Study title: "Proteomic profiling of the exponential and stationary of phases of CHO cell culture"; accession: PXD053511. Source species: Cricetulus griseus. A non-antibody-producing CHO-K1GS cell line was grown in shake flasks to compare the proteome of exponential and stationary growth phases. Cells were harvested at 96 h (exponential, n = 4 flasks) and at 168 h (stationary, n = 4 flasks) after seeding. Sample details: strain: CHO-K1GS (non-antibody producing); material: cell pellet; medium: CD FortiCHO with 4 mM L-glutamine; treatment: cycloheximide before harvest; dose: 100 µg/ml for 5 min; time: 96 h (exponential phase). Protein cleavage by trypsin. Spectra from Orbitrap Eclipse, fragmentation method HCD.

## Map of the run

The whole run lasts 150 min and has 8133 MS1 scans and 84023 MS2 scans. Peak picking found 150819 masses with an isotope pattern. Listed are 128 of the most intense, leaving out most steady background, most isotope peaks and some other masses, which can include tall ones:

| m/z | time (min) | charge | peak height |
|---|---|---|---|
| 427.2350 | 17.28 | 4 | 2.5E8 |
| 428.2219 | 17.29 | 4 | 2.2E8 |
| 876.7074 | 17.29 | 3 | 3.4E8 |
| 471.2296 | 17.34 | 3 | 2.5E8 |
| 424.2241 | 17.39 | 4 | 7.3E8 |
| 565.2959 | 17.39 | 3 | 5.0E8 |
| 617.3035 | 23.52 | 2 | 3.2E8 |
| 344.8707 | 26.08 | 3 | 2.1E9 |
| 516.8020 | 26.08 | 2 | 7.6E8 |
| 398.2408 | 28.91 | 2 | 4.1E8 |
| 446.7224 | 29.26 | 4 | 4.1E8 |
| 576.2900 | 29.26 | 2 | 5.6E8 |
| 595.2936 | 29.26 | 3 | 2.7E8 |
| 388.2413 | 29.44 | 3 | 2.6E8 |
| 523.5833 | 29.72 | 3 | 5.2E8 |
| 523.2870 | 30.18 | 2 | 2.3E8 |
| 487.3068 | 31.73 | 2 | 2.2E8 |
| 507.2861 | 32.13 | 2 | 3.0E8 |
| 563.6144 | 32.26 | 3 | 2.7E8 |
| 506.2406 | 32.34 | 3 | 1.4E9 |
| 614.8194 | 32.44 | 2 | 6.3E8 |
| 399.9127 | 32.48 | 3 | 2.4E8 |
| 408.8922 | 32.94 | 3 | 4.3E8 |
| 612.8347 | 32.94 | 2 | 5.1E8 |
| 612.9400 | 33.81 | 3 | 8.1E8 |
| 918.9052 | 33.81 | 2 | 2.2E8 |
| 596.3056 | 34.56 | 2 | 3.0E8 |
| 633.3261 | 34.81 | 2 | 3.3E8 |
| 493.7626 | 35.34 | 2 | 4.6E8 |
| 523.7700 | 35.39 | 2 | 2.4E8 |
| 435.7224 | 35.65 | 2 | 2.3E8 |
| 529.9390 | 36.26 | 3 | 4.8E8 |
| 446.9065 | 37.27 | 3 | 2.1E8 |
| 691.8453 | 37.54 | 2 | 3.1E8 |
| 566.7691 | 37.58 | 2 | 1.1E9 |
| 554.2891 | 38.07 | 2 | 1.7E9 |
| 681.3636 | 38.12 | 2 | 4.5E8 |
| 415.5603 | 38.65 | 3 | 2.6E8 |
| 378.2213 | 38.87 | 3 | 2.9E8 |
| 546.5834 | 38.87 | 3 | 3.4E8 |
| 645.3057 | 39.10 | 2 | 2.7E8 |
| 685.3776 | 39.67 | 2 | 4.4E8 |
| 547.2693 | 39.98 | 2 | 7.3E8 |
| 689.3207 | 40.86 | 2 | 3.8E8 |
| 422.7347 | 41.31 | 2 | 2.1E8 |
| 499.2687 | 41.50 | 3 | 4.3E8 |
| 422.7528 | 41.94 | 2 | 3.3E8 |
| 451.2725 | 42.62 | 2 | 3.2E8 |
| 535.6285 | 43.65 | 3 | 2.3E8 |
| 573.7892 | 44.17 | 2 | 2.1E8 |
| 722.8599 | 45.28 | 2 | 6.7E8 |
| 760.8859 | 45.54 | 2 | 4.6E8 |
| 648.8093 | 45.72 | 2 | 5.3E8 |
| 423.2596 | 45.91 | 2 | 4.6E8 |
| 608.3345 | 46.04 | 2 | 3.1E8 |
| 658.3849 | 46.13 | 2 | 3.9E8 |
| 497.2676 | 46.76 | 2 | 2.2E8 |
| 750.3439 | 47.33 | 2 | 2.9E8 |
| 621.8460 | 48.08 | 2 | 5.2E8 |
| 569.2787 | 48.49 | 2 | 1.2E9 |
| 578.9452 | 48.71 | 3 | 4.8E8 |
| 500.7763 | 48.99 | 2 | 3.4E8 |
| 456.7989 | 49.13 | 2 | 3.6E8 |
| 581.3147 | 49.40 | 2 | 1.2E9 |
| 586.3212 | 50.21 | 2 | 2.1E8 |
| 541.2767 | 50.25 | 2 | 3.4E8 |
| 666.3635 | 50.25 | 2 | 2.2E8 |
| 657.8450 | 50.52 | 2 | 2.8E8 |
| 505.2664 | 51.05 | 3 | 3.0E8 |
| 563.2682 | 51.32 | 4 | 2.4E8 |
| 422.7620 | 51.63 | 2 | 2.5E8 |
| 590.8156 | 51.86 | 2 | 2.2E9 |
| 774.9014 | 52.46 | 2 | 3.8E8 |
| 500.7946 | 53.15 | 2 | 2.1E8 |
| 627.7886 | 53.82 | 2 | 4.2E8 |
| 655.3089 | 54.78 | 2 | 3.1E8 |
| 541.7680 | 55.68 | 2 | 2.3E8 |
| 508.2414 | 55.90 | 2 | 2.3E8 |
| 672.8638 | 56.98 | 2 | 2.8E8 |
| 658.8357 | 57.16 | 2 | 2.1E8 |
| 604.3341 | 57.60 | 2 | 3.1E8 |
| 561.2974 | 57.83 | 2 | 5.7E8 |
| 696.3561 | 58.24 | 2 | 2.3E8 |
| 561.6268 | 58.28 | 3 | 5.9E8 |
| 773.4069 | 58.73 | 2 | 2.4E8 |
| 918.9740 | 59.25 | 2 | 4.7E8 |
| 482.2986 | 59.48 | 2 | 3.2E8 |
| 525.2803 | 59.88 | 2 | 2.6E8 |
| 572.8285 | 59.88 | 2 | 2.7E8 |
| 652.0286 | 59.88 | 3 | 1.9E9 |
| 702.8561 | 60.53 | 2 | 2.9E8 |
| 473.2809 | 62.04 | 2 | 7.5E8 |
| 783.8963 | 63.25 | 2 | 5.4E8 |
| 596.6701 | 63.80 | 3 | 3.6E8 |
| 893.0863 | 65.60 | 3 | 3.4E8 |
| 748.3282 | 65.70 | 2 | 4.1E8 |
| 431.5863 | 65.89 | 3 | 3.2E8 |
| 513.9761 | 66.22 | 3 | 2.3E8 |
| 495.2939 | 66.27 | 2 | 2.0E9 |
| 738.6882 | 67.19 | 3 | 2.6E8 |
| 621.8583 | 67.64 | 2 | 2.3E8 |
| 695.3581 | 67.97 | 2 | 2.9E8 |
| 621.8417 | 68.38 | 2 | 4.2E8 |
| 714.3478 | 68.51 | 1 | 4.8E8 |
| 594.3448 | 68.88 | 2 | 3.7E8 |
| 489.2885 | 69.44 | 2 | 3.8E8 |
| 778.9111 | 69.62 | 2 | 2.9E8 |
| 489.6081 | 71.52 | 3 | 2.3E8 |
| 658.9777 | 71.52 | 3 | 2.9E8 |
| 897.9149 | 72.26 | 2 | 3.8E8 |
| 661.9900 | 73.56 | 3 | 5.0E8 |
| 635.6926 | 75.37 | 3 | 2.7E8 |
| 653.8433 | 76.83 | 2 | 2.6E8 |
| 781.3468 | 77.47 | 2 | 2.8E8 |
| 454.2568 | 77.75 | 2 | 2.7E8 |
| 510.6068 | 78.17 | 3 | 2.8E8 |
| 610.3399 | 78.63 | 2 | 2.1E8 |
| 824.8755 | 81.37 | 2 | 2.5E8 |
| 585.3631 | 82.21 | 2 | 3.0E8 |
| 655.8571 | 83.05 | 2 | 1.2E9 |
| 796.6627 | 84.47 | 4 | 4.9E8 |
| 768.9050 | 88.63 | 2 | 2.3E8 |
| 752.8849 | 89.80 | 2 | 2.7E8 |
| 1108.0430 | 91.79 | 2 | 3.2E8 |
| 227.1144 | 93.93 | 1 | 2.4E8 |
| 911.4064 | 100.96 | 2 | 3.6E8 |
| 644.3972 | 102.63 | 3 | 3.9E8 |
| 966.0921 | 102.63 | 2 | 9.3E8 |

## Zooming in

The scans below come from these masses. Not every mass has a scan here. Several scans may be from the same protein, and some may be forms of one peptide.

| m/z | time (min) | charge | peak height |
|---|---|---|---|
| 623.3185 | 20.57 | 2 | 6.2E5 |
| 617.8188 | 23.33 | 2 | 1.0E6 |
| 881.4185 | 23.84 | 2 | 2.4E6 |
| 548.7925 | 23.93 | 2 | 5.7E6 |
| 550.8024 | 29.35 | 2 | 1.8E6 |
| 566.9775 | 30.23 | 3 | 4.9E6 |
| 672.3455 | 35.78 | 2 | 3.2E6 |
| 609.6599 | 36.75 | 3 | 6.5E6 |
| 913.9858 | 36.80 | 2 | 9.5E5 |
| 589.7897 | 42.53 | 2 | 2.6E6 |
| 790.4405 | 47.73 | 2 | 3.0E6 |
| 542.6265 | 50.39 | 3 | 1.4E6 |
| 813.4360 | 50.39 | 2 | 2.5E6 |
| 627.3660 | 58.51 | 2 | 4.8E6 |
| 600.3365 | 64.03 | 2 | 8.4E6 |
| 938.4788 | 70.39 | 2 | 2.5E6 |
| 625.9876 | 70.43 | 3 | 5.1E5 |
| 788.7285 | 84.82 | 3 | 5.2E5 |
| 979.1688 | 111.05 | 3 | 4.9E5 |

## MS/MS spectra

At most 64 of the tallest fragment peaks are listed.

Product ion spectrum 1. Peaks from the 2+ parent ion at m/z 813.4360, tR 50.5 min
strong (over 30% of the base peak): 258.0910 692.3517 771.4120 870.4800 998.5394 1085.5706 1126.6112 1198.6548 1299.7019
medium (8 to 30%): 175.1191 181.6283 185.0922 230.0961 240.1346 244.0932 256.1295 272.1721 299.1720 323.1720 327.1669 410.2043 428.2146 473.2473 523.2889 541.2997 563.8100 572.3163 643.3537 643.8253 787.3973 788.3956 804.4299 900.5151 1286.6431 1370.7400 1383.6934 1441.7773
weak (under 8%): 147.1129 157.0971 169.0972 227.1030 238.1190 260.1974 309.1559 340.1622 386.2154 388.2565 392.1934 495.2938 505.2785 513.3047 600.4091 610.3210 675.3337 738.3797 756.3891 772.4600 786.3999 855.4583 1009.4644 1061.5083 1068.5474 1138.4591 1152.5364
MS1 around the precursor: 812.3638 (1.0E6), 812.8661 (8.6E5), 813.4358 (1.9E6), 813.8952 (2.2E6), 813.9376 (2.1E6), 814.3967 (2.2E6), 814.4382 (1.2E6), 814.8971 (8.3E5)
Peak identities:
175.1191: y1+ +R
272.1721: y2+ +P
386.2154: y3+ +N
473.2473: y4+ +S
572.3163: y5+ +V
643.3537: y6+ +A
771.4120: y7+ +Q
870.4800: y8+ +V
998.5394: y9+ +Q
1085.5706: y10+ +S
1198.6548: y11+ +L
1299.7019: y12+ +T
1370.7400: y13+ +A
1441.7773: y14+ +A
185.0922: b2+ +SP
256.1295: b3+ +A
327.1669: b4+ +A
428.2146: b5+ +T
541.2997: b6+ +L
756.3891: b8+ +SQ
855.4583: b9+ +V
1068.5474: y10-NH3+
238.1190: b3-H2O+
309.1559: b4-H2O+
410.2043: b5-H2O+
523.2889: b6-H2O+
610.3210: b7-H2O+
738.3797: b8-H2O+
157.0971: a2+
299.1720: a4+
513.3047: a6+
804.4299: parent-H2O++
169.0972: int PA
240.1346: int PAA
Peptide: SPAATLSQVQAVSNPR
Reliability: very strong
Could also be: -
Probable second peptide in the scan: ENPC[Carbamidomethyl]PEQGDVIQIK, charge 2, m/z 813.90; its peaks: y1+ 147.1129, b2+ 244.0932, y2+ 260.1974, y3+ 388.2565, y5+ 600.4091, y7+ 772.4600, y8+ 900.5151, y10+ 1126.6112, y11+ 1286.6431, y12+ 1383.6934

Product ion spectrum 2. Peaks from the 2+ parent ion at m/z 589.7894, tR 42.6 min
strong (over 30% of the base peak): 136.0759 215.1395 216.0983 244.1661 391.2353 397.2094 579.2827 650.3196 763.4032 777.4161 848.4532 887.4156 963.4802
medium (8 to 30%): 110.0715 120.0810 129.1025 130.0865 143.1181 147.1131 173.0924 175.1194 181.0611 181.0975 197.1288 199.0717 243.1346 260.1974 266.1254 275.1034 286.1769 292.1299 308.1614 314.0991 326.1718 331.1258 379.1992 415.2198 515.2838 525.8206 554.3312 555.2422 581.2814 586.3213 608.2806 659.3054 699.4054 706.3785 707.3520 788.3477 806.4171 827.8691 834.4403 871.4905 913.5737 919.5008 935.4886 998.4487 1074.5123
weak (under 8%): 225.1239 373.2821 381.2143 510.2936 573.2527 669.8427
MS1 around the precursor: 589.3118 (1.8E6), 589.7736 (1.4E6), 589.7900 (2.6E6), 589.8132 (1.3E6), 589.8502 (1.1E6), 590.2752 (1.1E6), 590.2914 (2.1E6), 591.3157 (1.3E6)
Peak identities:
147.1131: y1+ +K
244.1661: y2+ +P
391.2353: y3+ +F
706.3785: y6+ +DTV
777.4161: y7+ +A
848.4532: y8+ +A
963.4802: y9+ +D
216.0983: b2+ +SQ
331.1258: b3+ +D
788.3477: b8+
129.1025: y1-H2O+
130.0865: y1-NH3+
1074.5123: y10-NH3+
199.0717: b2-NH3+
314.0991: b3-NH3+
581.2814: parent-NH3++
120.0810: imm(F)
Peptide: SQDAADTVFPK
Reliability: very strong
Could also be: -
Probable second peptide in the scan: EITALAPSTM[Oxidation]K, charge 2, m/z 589.31; its peaks: b2+ 243.1346, b4+ 415.2198, y5+ 579.2827, y6+ 650.3196, y7+ 763.4032, y8+ 834.4403, y9+ 935.4886

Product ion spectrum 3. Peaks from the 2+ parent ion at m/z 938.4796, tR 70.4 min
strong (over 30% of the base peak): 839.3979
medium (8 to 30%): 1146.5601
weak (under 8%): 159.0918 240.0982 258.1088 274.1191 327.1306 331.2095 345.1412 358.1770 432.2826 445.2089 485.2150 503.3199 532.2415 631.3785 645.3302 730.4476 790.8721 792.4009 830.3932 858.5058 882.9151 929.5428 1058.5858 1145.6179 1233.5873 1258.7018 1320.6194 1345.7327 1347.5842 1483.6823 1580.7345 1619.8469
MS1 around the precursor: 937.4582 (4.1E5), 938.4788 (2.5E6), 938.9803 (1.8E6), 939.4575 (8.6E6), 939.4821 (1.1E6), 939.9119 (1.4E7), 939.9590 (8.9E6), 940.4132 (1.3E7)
Peak identities:
432.2826: y4+
503.3199: y5+ +A
631.3785: y6+ +Q
730.4476: y7+ +V
858.5058: y8+ +Q
929.5428: y9+ +A
1058.5858: y10+ +E
1145.6179: y11+ +S
1258.7018: y12+ +L
1345.7327: y13+ +S
258.1088: b2+ +EQ
345.1412: b3+ +S
240.0982: b2-H2O+
327.1306: b3-H2O+
159.0918: imm(W)
Peptide: EQSWSLSEAQVQASVVK
Reliability: very strong
Could also be: -
Probable second peptide in the scan: LSPPYSSPQEFAQDVGR, charge 2, m/z 939.46; its peaks: y3+ 331.2095, b6+ 645.3302, y7+ 792.4009, y10+ 1146.5601, b11+ 1233.5873, y12+ 1320.6194, y13+ 1483.6823, y14+ 1580.7345

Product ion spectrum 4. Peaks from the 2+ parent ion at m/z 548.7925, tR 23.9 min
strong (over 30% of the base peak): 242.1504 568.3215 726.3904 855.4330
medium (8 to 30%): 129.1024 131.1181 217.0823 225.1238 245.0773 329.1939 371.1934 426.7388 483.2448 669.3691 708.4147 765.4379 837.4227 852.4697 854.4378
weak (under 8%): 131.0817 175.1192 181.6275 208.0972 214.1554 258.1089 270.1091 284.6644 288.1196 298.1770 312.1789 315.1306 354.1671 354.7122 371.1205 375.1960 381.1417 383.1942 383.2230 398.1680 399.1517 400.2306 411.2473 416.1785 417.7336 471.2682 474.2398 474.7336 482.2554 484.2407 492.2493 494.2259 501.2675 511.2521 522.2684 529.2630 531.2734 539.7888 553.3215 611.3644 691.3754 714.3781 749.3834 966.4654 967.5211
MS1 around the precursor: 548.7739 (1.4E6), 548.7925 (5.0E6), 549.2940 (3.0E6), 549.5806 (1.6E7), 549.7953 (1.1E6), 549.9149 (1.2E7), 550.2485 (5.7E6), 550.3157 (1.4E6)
Peak identities:
175.1192: y1+ +R
329.1939: y3+ +PG
400.2306: y4+ +A
471.2682: y5+ +A
568.3215: y6+ +P
284.6644: y6++
669.3691: y7+ +T
726.3904: y8+ +G
855.4330: y9+ +E
492.2493: y10++ +Q
242.1504: b2+ +LQ
371.1934: b3+ +E
529.2630: b5+ +GT
837.4227: y9-H2O+
966.4654: y10-NH3+
483.2448: y10-H2O++
225.1238: b2-NH3+
354.1671: b3-NH3+
511.2521: b5-H2O+
214.1554: a2+
501.2675: a5+
539.7888: parent-H2O++
258.1089: int QE
270.1091: int EGT-H2O
288.1196: int EGT
315.1306: int QEG
416.1785: int QEGT
Peptide: LQEGTPAAPGR
Reliability: very strong
Could also be: -

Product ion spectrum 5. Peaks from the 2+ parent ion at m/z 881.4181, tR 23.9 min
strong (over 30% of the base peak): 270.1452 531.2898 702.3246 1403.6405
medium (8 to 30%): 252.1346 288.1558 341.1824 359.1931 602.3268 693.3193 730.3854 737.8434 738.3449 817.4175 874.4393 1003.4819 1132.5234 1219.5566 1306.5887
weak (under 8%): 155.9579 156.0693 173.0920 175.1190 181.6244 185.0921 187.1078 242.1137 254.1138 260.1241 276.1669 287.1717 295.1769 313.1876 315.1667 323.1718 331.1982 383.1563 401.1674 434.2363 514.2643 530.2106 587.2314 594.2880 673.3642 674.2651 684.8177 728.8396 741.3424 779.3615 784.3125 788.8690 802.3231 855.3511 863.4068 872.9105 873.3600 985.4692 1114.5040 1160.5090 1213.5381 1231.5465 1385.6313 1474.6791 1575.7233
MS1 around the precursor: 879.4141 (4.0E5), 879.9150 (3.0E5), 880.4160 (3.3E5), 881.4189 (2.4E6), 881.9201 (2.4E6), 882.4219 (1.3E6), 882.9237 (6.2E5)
Peak identities:
175.1190: y1+ +R
276.1669: y2+ +T
434.2363: y4+ +GT
531.2898: y5+ +P
602.3268: y6+ +A
673.3642: y7+ +A
730.3854: y8+ +G
817.4175: y9+ +S
874.4393: y10+ +G
1003.4819: y11+ +E
1132.5234: y12+ +E
1219.5566: y13+ +S
1306.5887: y14+ +S
1403.6405: y15+ +P
702.3246: y15++
1474.6791: y16+ +A
737.8434: y16++
1575.7233: y17+ +T
187.1078: b2+ +VS
288.1558: b3+ +T
359.1931: b4+ +A
1160.5090: b13+
1231.5465: b14+ +A
1385.6313: b16+ +PG
514.2643: y5-NH3+
985.4692: y11-H2O+
1114.5040: y12-H2O+
693.3193: y15-H2O++
728.8396: y16-H2O++
779.3615: y17-H2O++
270.1452: b3-H2O+
341.1824: b4-H2O+
741.3424: b8-H2O+
1213.5381: b14-H2O+
331.1982: a4+
872.9105: parent-NH3++
173.0920: int TA
185.0921: int PS
242.1137: int STA-H2O
260.1241: int STA
401.1674: int PSSE
530.2106: int PSSEE
587.2314: int PSSEEG
738.3449: y16++ iso1
Peptide: VSTAPSSEEGSGAAPGTTR
Reliability: very strong
Could also be: -

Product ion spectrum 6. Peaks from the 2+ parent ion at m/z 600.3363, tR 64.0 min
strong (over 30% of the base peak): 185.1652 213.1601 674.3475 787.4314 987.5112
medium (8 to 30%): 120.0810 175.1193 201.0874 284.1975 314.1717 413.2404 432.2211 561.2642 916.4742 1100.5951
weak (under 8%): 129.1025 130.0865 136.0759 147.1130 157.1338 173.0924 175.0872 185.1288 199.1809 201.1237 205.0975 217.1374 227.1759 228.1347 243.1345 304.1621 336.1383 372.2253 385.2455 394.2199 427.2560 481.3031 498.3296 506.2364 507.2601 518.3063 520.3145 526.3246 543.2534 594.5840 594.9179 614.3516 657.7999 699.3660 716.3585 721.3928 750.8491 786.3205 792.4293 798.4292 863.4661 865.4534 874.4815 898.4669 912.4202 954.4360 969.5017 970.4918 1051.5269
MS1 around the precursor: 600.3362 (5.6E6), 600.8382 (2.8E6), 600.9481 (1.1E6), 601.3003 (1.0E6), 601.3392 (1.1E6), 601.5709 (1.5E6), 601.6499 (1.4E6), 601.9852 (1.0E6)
Peak identities:
175.1193: y1+ +R
304.1621: y2+ +E
432.2211: y3+ +Q
561.2642: y4+ +E
674.3475: y5+ +L
787.4314: y6+ +L
394.2199: y6++
916.4742: y7+ +E
987.5112: y8+ +A
1100.5951: y9+ +L
213.1601: b2+ +VL
284.1975: b3+ +A
413.2404: b4+ +E
526.3246: b5+ +L
543.2534: y4-H2O+
898.4669: y7-H2O+
969.5017: y8-H2O+
970.4918: y8-NH3+
185.1652: a2+
385.2455: a4+
498.3296: a5+
157.1338: int LA-CO
173.0924: int AE-CO
185.1288: int LA
199.1809: int LL-CO
201.0874: int AE
227.1759: int LL
243.1345: int EL
314.1717: int LAE
427.2560: int LAEL
Peptide: VLAELLEQER
Reliability: very strong
Could also be: -
Probable second peptide in the scan: FGMAATLAGTMK, charge 2, m/z 599.80; its peaks: y1+ 147.1130, b2+ 205.0975, b3+ 336.1383, y5+ 507.2601, y7+ 721.3928, y8+ 792.4293, y9+ 863.4661, y11+ 1051.5269

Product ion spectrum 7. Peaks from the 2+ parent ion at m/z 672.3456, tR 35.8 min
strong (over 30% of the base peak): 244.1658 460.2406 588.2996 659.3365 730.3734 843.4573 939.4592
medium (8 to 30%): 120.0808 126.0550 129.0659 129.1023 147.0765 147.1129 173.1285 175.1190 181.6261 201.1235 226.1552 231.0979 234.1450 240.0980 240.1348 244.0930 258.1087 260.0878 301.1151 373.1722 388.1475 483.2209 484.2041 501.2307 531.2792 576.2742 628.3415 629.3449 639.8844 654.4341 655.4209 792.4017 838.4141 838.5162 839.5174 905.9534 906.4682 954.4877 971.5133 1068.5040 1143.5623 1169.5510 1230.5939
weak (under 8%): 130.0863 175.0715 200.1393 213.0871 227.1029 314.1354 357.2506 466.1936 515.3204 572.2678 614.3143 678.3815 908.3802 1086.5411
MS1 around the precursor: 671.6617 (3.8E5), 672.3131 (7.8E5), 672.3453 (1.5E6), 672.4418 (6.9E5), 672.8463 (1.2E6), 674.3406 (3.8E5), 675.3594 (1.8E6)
Peak identities:
147.1129: y1+ +K
234.1450: y2+ +S
460.2406: y4+ +PE
531.2792: y5+ +A
588.2996: y6+ +G
659.3365: y7+ +A
730.3734: y8+ +A
843.4573: y9+ +L
971.5133: y10+ +Q
1086.5411: y11+ +D
1143.5623: y12+ +G
1230.5939: y13+ +S
201.1235: b2+ +LS
373.1722: b4+ +GD
501.2307: b5+ +Q
614.3143: b6+ +L
129.1023: y1-H2O+
130.0863: y1-NH3+
954.4877: y10-NH3+
240.1348: b3-H2O+
483.2209: b5-H2O+
484.2041: b5-NH3+
173.1285: a2+
129.0659: int AG
227.1029: int PE
244.0930: int DQ
260.0878: int SGD
301.1151: int GDQ
314.1354: int PES
388.1475: int SGDQ
Peptide: LSGDQLAAGAPESK
Reliability: very strong
Could also be: -

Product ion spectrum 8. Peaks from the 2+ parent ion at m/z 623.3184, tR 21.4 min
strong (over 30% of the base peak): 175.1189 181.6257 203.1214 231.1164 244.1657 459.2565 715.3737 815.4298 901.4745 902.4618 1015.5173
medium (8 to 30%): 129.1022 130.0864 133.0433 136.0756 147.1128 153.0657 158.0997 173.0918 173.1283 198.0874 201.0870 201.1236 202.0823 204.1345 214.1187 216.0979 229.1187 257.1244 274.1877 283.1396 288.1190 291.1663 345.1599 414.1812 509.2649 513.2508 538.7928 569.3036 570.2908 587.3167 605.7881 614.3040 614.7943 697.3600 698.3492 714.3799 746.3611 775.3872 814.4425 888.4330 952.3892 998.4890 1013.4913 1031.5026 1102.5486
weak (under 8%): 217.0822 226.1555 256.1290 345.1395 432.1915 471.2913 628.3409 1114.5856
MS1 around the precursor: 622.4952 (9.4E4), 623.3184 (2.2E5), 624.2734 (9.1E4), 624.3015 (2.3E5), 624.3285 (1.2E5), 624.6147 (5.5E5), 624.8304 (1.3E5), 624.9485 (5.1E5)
Peak identities:
147.1128: y1+ +K
204.1345: y2+ +G
291.1663: y3+ +S
459.2565: y5+ +PA
587.3167: y6+ +Q
715.3737: y7+ +Q
814.4425: y8+ +V
901.4745: y9+ +S
1015.5173: y10+ +N
1114.5856: y11+ +V
231.1164: b2+ +MV
345.1599: b3+ +N
432.1915: b4+ +S
129.1022: y1-H2O+
130.0864: y1-NH3+
569.3036: y6-H2O+
570.2908: y6-NH3+
697.3600: y7-H2O+
698.3492: y7-NH3+
998.4890: y10-NH3+
414.1812: b4-H2O+
513.2508: b5-H2O+
203.1214: a2+
202.0823: int NS
214.1187: int VN
256.1290: int PAS
257.1244: int QQ
Peptide: MVNSVQQPASGK
Reliability: very strong
Could also be: -
Probable second peptide in the scan: GSAESTDQNLPK, charge 2, m/z 623.80; its peaks: b3+ 216.0979, y2+ 244.1657, b4+ 345.1395, y4+ 471.2913, y6+ 714.3799, y7+ 815.4298, y8+ 902.4618, y9+ 1031.5026

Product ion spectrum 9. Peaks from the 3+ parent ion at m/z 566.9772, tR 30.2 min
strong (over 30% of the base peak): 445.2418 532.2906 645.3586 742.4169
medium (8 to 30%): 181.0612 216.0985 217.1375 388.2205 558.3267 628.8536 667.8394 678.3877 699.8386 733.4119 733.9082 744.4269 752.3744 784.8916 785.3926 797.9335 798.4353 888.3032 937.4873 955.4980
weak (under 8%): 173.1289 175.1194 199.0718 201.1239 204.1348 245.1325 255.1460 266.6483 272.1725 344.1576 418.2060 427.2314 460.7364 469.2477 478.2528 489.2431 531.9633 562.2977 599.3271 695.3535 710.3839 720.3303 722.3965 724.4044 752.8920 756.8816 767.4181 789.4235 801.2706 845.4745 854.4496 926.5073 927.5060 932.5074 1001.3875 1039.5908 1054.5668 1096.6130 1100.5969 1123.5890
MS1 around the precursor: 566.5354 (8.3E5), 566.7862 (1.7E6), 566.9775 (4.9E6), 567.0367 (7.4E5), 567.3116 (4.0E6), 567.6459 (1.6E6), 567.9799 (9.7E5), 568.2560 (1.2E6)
Peak identities:
204.1348: y2+ +GK
388.2205: y4+ +PS
445.2418: y5+ +G
558.3267: y6+ +L
645.3586: y7+ +S
744.4269: y8+ +V
845.4745: y9+ +T
932.5074: y10+ +S
1100.5969: y12+ +PA
628.8536: y13++ +R
678.3877: y14++ +V
742.4169: y15++ +Q
216.0985: b2+ +SQ
344.1576: b3+ +Q
599.3271: b5+ +VR
767.4181: b7+ +PA
854.4496: b8+ +S
955.4980: b9+ +T
478.2528: b9++
1054.5668: b10+ +V
427.2314: y5-H2O+
733.4119: y15-H2O++
733.9082: y15-NH3++
797.9335: y16-NH3++
199.0718: b2-NH3+
937.4873: b9-H2O+
469.2477: b9-H2O++
1123.5890: b11-H2O+
562.2977: b11-H2O++
927.5060: a9+
173.1289: int TV-CO
201.1239: int TV
798.4353: y16-NH3++ iso1
Peptide: SQQVRPASTVSLGPSGK
Reliability: very strong
Could also be: -

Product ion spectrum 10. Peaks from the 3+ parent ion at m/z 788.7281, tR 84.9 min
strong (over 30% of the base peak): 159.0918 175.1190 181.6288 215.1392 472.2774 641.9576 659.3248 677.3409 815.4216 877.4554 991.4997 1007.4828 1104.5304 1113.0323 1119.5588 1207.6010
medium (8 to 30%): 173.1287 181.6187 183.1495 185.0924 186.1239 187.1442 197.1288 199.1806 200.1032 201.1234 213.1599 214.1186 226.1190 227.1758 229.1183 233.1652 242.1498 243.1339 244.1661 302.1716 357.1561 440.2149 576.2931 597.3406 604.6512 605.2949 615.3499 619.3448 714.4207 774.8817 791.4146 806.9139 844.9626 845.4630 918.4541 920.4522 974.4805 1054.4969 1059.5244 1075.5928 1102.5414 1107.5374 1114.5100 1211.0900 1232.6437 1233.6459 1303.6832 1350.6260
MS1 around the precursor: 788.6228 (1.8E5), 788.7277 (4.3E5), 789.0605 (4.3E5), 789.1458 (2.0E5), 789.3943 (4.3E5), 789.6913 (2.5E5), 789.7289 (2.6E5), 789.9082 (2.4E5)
Peak identities:
175.1190: y1+ +R
576.2931: y4+ +QC[Carbamidomethyl]L
677.3409: y5+ +T
877.4554: y7+ +SI
991.4997: y8+ +N
1119.5588: y9+ +Q
1232.6437: y10+ +L
1303.6832: y11+ +A
815.4216: y14++ +PTQ
659.3248: y5-H2O+
974.4805: y8-NH3+
1102.5414: y9-NH3+
806.9139: y14-NH3++
357.1561: b3-H2O+
1114.5100: b11-H2O+
302.1716: int SIT
159.0918: imm(W)
1233.6459: y10+ iso1
Peptide: STWTSATPTQALQNSITQC[Carbamidomethyl]LR
Reliability: strong
Could also be: -

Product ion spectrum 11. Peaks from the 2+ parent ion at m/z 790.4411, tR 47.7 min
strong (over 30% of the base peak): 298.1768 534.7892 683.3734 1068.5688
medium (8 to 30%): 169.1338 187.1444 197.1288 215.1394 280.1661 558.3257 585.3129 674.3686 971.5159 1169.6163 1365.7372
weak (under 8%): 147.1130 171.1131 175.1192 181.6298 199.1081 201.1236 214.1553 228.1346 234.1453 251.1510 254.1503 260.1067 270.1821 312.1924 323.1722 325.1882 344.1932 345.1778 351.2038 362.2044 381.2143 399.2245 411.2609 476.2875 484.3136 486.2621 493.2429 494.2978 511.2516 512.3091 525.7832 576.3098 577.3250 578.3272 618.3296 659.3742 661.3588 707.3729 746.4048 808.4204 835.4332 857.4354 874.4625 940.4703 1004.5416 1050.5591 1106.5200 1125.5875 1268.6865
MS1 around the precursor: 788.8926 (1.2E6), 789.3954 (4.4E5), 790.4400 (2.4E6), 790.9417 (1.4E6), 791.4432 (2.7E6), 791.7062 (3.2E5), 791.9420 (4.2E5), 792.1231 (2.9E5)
Peak identities:
147.1130: y1+ +K
234.1453: y2+ +S
362.2044: y3+ +Q
558.3257: y5+ +PV
659.3742: y6+ +T
746.4048: y7+ +S
874.4625: y8+ +Q
971.5159: y9+ +P
486.2621: y9++
1068.5688: y10+ +P
534.7892: y10++
1169.6163: y11+ +T
585.3129: y11++
1268.6865: y12+ +V
1365.7372: y13+ +P
683.3734: y13++
215.1394: b2+ +TL
312.1924: b3+ +P
411.2609: b4+ +V
512.3091: b5+ +T
344.1932: y3-H2O+
345.1778: y3-NH3+
857.4354: y8-NH3+
1050.5591: y10-H2O+
525.7832: y10-H2O++
576.3098: y11-H2O++
674.3686: y13-H2O++
197.1288: b2-H2O+
494.2978: b5-H2O+
1004.5416: b10-H2O+
187.1444: a2+
484.3136: a5+
171.1131: int TP-CO
199.1081: int TP
201.1236: int VT
228.1346: int VQ
280.1661: int PVT-H2O
298.1768: int PVT
323.1722: int PPQ
325.1882: int PVQ
511.2516: int PPQST
Peptide: TLPVTPPQSTPVQSK
Reliability: very strong
Could also be: -

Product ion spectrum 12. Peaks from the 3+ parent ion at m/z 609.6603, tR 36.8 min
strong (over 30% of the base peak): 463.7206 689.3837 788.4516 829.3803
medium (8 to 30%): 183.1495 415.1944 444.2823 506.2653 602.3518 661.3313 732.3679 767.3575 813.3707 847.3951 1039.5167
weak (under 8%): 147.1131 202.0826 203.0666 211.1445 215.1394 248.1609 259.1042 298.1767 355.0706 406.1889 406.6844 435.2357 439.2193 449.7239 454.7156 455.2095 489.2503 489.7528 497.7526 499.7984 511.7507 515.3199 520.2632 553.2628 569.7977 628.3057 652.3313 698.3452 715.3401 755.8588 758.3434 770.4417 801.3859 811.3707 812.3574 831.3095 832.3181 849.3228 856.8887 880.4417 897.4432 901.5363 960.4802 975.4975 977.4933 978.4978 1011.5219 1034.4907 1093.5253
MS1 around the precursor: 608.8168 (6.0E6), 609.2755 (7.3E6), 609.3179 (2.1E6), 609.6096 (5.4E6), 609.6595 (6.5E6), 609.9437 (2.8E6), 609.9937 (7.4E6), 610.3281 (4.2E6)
Peak identities:
147.1131: y1+ +K
248.1609: y2+ +T
444.2823: y4+ +PV
515.3199: y5+ +A
602.3518: y6+ +S
689.3837: y7+ +S
788.4516: y8+ +V
901.5363: y9+ +L
499.7984: y10++ +P
628.3057: b6+
715.3401: b7+ +S
829.3803: b8+ +N
415.1944: b8++
463.7206: b9++ +P
1039.5167: b10+ +L
520.2632: b10++
569.7977: b11++ +V
770.4417: y8-H2O+
811.3707: b8-H2O+
812.3574: b8-NH3+
406.1889: b8-H2O++
406.6844: b8-NH3++
454.7156: b9-H2O++
455.2095: b9-NH3++
511.7507: b10-NH3++
732.3679: b15-NH3++
801.3859: a8+
1011.5219: a10+
183.1495: int PL-CO
203.0666: int DS
211.1445: int PL
298.1767: int PVT
Peptide: ATSRPDSNPLVSSAPVTK
Reliability: very strong
Could also be: -
Probable second peptide in the scan: GGSDDSSKDPIDVNYEK, charge 3, m/z 609.28; its peaks: b3+ 202.0826, y3+ 439.2193, y4+ 553.2628, y5+ 652.3313, y6+ 767.3575, b9+ 849.3228, y7+ 880.4417, y8+ 977.4933

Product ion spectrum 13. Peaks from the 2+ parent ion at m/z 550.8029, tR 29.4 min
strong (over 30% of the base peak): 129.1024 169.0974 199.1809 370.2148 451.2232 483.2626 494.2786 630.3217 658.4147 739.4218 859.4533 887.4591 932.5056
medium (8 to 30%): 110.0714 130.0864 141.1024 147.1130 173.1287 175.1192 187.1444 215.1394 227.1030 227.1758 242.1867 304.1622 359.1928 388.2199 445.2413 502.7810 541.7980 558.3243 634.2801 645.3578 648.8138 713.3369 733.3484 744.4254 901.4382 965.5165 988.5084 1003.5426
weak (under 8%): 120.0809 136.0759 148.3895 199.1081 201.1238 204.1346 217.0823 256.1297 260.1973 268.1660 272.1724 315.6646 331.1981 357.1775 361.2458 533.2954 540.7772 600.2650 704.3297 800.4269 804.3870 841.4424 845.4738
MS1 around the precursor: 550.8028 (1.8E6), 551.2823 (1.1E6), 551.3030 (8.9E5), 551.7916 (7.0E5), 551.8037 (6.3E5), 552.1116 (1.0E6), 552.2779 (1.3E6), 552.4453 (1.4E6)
Against scan 9, this peptide measures about 598.32 Da lighter. The peaks in common include scan 9's y2+, y4+, y5+, y6+, y7+, y8+, y9+ and y10+. Shifted by that mass: that scan's b7+ to 169.0974 (b2+ here), b8+ to 256.1297 (b3+ here), b9+ to 357.1775 (b4+ here).
Peak identities:
147.1130: y1+ +K
204.1346: y2+ +G
388.2199: y4+ +PS
445.2413: y5+ +G
558.3243: y6+ +L
645.3578: y7+ +S
744.4254: y8+ +V
845.4738: y9+ +T
932.5056: y10+ +S
1003.5426: y11+ +A
169.0974: b2+ +PA
256.1297: b3+ +S
357.1775: b4+ +T
129.1024: y1-H2O+
130.0864: y1-NH3+
141.1024: a2+
541.7980: parent-H2O++
268.1660: int LGP
359.1928: int ASTV
Peptide: PASTVSLGPSGK
Reliability: very strong
Could also be: -

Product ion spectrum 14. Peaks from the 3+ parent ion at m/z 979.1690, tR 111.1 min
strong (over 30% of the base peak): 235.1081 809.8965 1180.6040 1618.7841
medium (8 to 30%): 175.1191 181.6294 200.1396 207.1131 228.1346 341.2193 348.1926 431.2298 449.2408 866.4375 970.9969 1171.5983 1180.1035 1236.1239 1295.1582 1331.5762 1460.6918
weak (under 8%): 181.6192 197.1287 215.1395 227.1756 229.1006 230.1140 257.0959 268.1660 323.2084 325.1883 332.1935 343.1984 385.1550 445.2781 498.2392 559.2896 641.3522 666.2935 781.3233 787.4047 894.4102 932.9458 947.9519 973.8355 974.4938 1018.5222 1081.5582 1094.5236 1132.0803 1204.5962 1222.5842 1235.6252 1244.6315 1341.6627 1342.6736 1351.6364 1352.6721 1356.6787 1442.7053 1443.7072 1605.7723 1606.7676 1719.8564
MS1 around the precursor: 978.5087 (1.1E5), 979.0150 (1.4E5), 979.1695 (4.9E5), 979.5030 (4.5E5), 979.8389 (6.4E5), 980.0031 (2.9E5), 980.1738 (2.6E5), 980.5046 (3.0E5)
Peak identities:
332.1935: y3+ +GQK
445.2781: y4+ +L
1018.5222: y9+
1204.5962: y10+ +W
1341.6627: y11+ +H
1442.7053: y12+ +T
1605.7723: y13+ +Y
1180.1035: y20++
235.1081: b2+ +SF
348.1926: b3+ +L
449.2408: b4+ +T
1171.5983: y20-NH3++
1235.6252: y21-NH3++
1342.6736: y23-NH3++
431.2298: b4-H2O+
559.2896: b5-H2O+
207.1131: a2+
325.1883: int LTQ-H2O
343.1984: int LTQ
641.3522: int PTTLLD
1443.7072: y12+ iso1
1606.7676: y13+ iso1
Peptide: SFLTQPTTLLDIYTHWQQTSELGQK
Reliability: strong
Could also be: -

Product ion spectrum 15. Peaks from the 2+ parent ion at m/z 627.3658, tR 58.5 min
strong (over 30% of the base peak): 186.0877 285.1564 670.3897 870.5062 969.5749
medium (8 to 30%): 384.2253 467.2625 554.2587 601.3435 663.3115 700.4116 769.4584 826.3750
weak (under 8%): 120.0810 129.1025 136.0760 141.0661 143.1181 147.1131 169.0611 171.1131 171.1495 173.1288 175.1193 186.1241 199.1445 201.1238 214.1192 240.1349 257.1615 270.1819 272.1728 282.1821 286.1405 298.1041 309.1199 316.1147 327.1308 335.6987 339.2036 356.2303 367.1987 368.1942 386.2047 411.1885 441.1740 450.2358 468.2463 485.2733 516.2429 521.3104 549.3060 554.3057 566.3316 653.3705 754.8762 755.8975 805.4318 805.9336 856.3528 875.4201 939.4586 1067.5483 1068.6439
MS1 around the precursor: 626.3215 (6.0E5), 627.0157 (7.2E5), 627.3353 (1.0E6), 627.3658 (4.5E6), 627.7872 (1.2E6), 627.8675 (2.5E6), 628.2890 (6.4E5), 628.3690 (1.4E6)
Peak identities:
175.1193: y1+ +R
272.1728: y2+ +P
670.3897: y6+
335.6987: y6++
769.4584: y7+ +V
870.5062: y8+ +T
969.5749: y9+ +V
1068.6439: y10+ +V
186.0877: b2+ +AN
285.1564: b3+ +V
384.2253: b4+ +V
485.2733: b5+ +T
169.0611: b2-NH3+
367.1987: b4-NH3+
467.2625: b5-H2O+
468.2463: b5-NH3+
566.3316: b6-H2O+
257.1615: a3+
356.2303: a4+
171.1495: int VV-CO
173.1288: int VT-CO
186.1241: int NV-CO
199.1445: int VV
201.1238: int VT
214.1192: int NV
286.1405: int PTS
Peptide: ANVVTVPTSLPR
Reliability: very strong
Could also be: -

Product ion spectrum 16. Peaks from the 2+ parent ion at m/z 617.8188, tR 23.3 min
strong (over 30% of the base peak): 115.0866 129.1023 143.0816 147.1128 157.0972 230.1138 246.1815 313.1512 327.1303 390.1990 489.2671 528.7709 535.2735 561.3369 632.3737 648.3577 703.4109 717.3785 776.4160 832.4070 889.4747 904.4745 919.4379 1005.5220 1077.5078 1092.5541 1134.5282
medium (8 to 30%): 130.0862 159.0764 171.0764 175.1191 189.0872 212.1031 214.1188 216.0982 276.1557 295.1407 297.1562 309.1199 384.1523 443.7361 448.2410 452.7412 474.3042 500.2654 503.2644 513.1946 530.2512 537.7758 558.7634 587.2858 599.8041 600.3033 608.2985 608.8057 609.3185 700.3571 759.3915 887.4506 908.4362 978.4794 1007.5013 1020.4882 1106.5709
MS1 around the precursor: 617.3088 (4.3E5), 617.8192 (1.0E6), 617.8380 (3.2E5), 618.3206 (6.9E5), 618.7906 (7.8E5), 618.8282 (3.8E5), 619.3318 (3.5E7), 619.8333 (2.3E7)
Peak identities:
147.1128: y1+ +K
246.1815: y2+ +V
448.2410: y4+ +SD
535.2735: y5+ +S
648.3577: y6+ +I
776.4160: y7+ +Q
904.4745: y8+ +Q
452.7412: y8++
1005.5220: y9+ +T
503.2644: y9++
1092.5541: y10+ +S
143.0816: b2+ +AA
230.1138: b3+ +S
700.3571: b7+
129.1023: y1-H2O+
130.0862: y1-NH3+
759.3915: y7-NH3+
887.4506: y8-NH3+
443.7361: y8-H2O++
537.7758: y10-H2O++
212.1031: b3-H2O+
313.1512: b4-H2O+
115.0866: a2+
159.0764: int AS
171.0764: int ST-H2O
189.0872: int ST
Peptide: AASTQQISSDVK
Reliability: very strong
Could also be: -
Probable second peptide in the scan: VGGTSDVEVNEK, charge 2, m/z 617.30; its peaks: b2+ 157.0972, b3+ 214.1188, y2+ 276.1557, y3+ 390.1990, y4+ 489.2671, y6+ 717.3785, y7+ 832.4070, y8+ 919.4379, y9+ 1020.4882, y10+ 1077.5078, y11+ 1134.5282

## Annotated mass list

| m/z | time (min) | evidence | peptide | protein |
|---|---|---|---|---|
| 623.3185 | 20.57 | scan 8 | MVNSVQQPASGK | Tcof1 |
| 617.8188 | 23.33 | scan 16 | AASTQQISSDVK | a variant or close relative of Tcof1 |
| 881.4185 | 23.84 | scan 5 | VSTAPSSEEGSGAAPGTTR | Tcof1 |
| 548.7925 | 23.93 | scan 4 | LQEGTPAAPGR | Tcof1 |
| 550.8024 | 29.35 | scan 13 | PASTVSLGPSGK | Tcof1 |
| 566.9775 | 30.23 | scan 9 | SQQVRPASTVSLGPSGK | Tcof1 |
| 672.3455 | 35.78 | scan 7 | LSGDQLAAGAPESK | Tcof1 |
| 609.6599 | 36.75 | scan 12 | ATSRPDSNPLVSSAPVTK | Tcof1 |
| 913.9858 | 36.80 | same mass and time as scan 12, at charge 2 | ATSRPDSNPLVSSAPVTK | Tcof1 |
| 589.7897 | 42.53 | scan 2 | SQDAADTVFPK | Tcof1 |
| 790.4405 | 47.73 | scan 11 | TLPVTPPQSTPVQSK | Tcof1 |
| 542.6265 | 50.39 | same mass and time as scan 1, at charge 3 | SPAATLSQVQAVSNPR | Tcof1 |
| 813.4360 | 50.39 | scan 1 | SPAATLSQVQAVSNPR | Tcof1 |
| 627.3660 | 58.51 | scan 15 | ANVVTVPTSLPR | Tcof1 |
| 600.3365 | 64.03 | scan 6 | VLAELLEQER | Tcof1 |
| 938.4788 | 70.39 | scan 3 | EQSWSLSEAQVQASVVK | Tcof1 |
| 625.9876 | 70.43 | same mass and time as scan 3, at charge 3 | EQSWSLSEAQVQASVVK | Tcof1 |
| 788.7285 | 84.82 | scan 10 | STWTSATPTQALQNSITQC[Carbamidomethyl]LR | Tcof1 |
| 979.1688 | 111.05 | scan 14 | SFLTQPTTLLDIYTHWQQTSELGQK | Tcof1 |

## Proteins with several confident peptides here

- Scans 1, 2, 3, 4, 5, 6, 7, 8, 9, 10, 11, 12, 13, 14, 15 and 16: 16 peptides of Treacle protein isoform X2 (Tcof1, A0A9J7GTW8) or of its close relatives.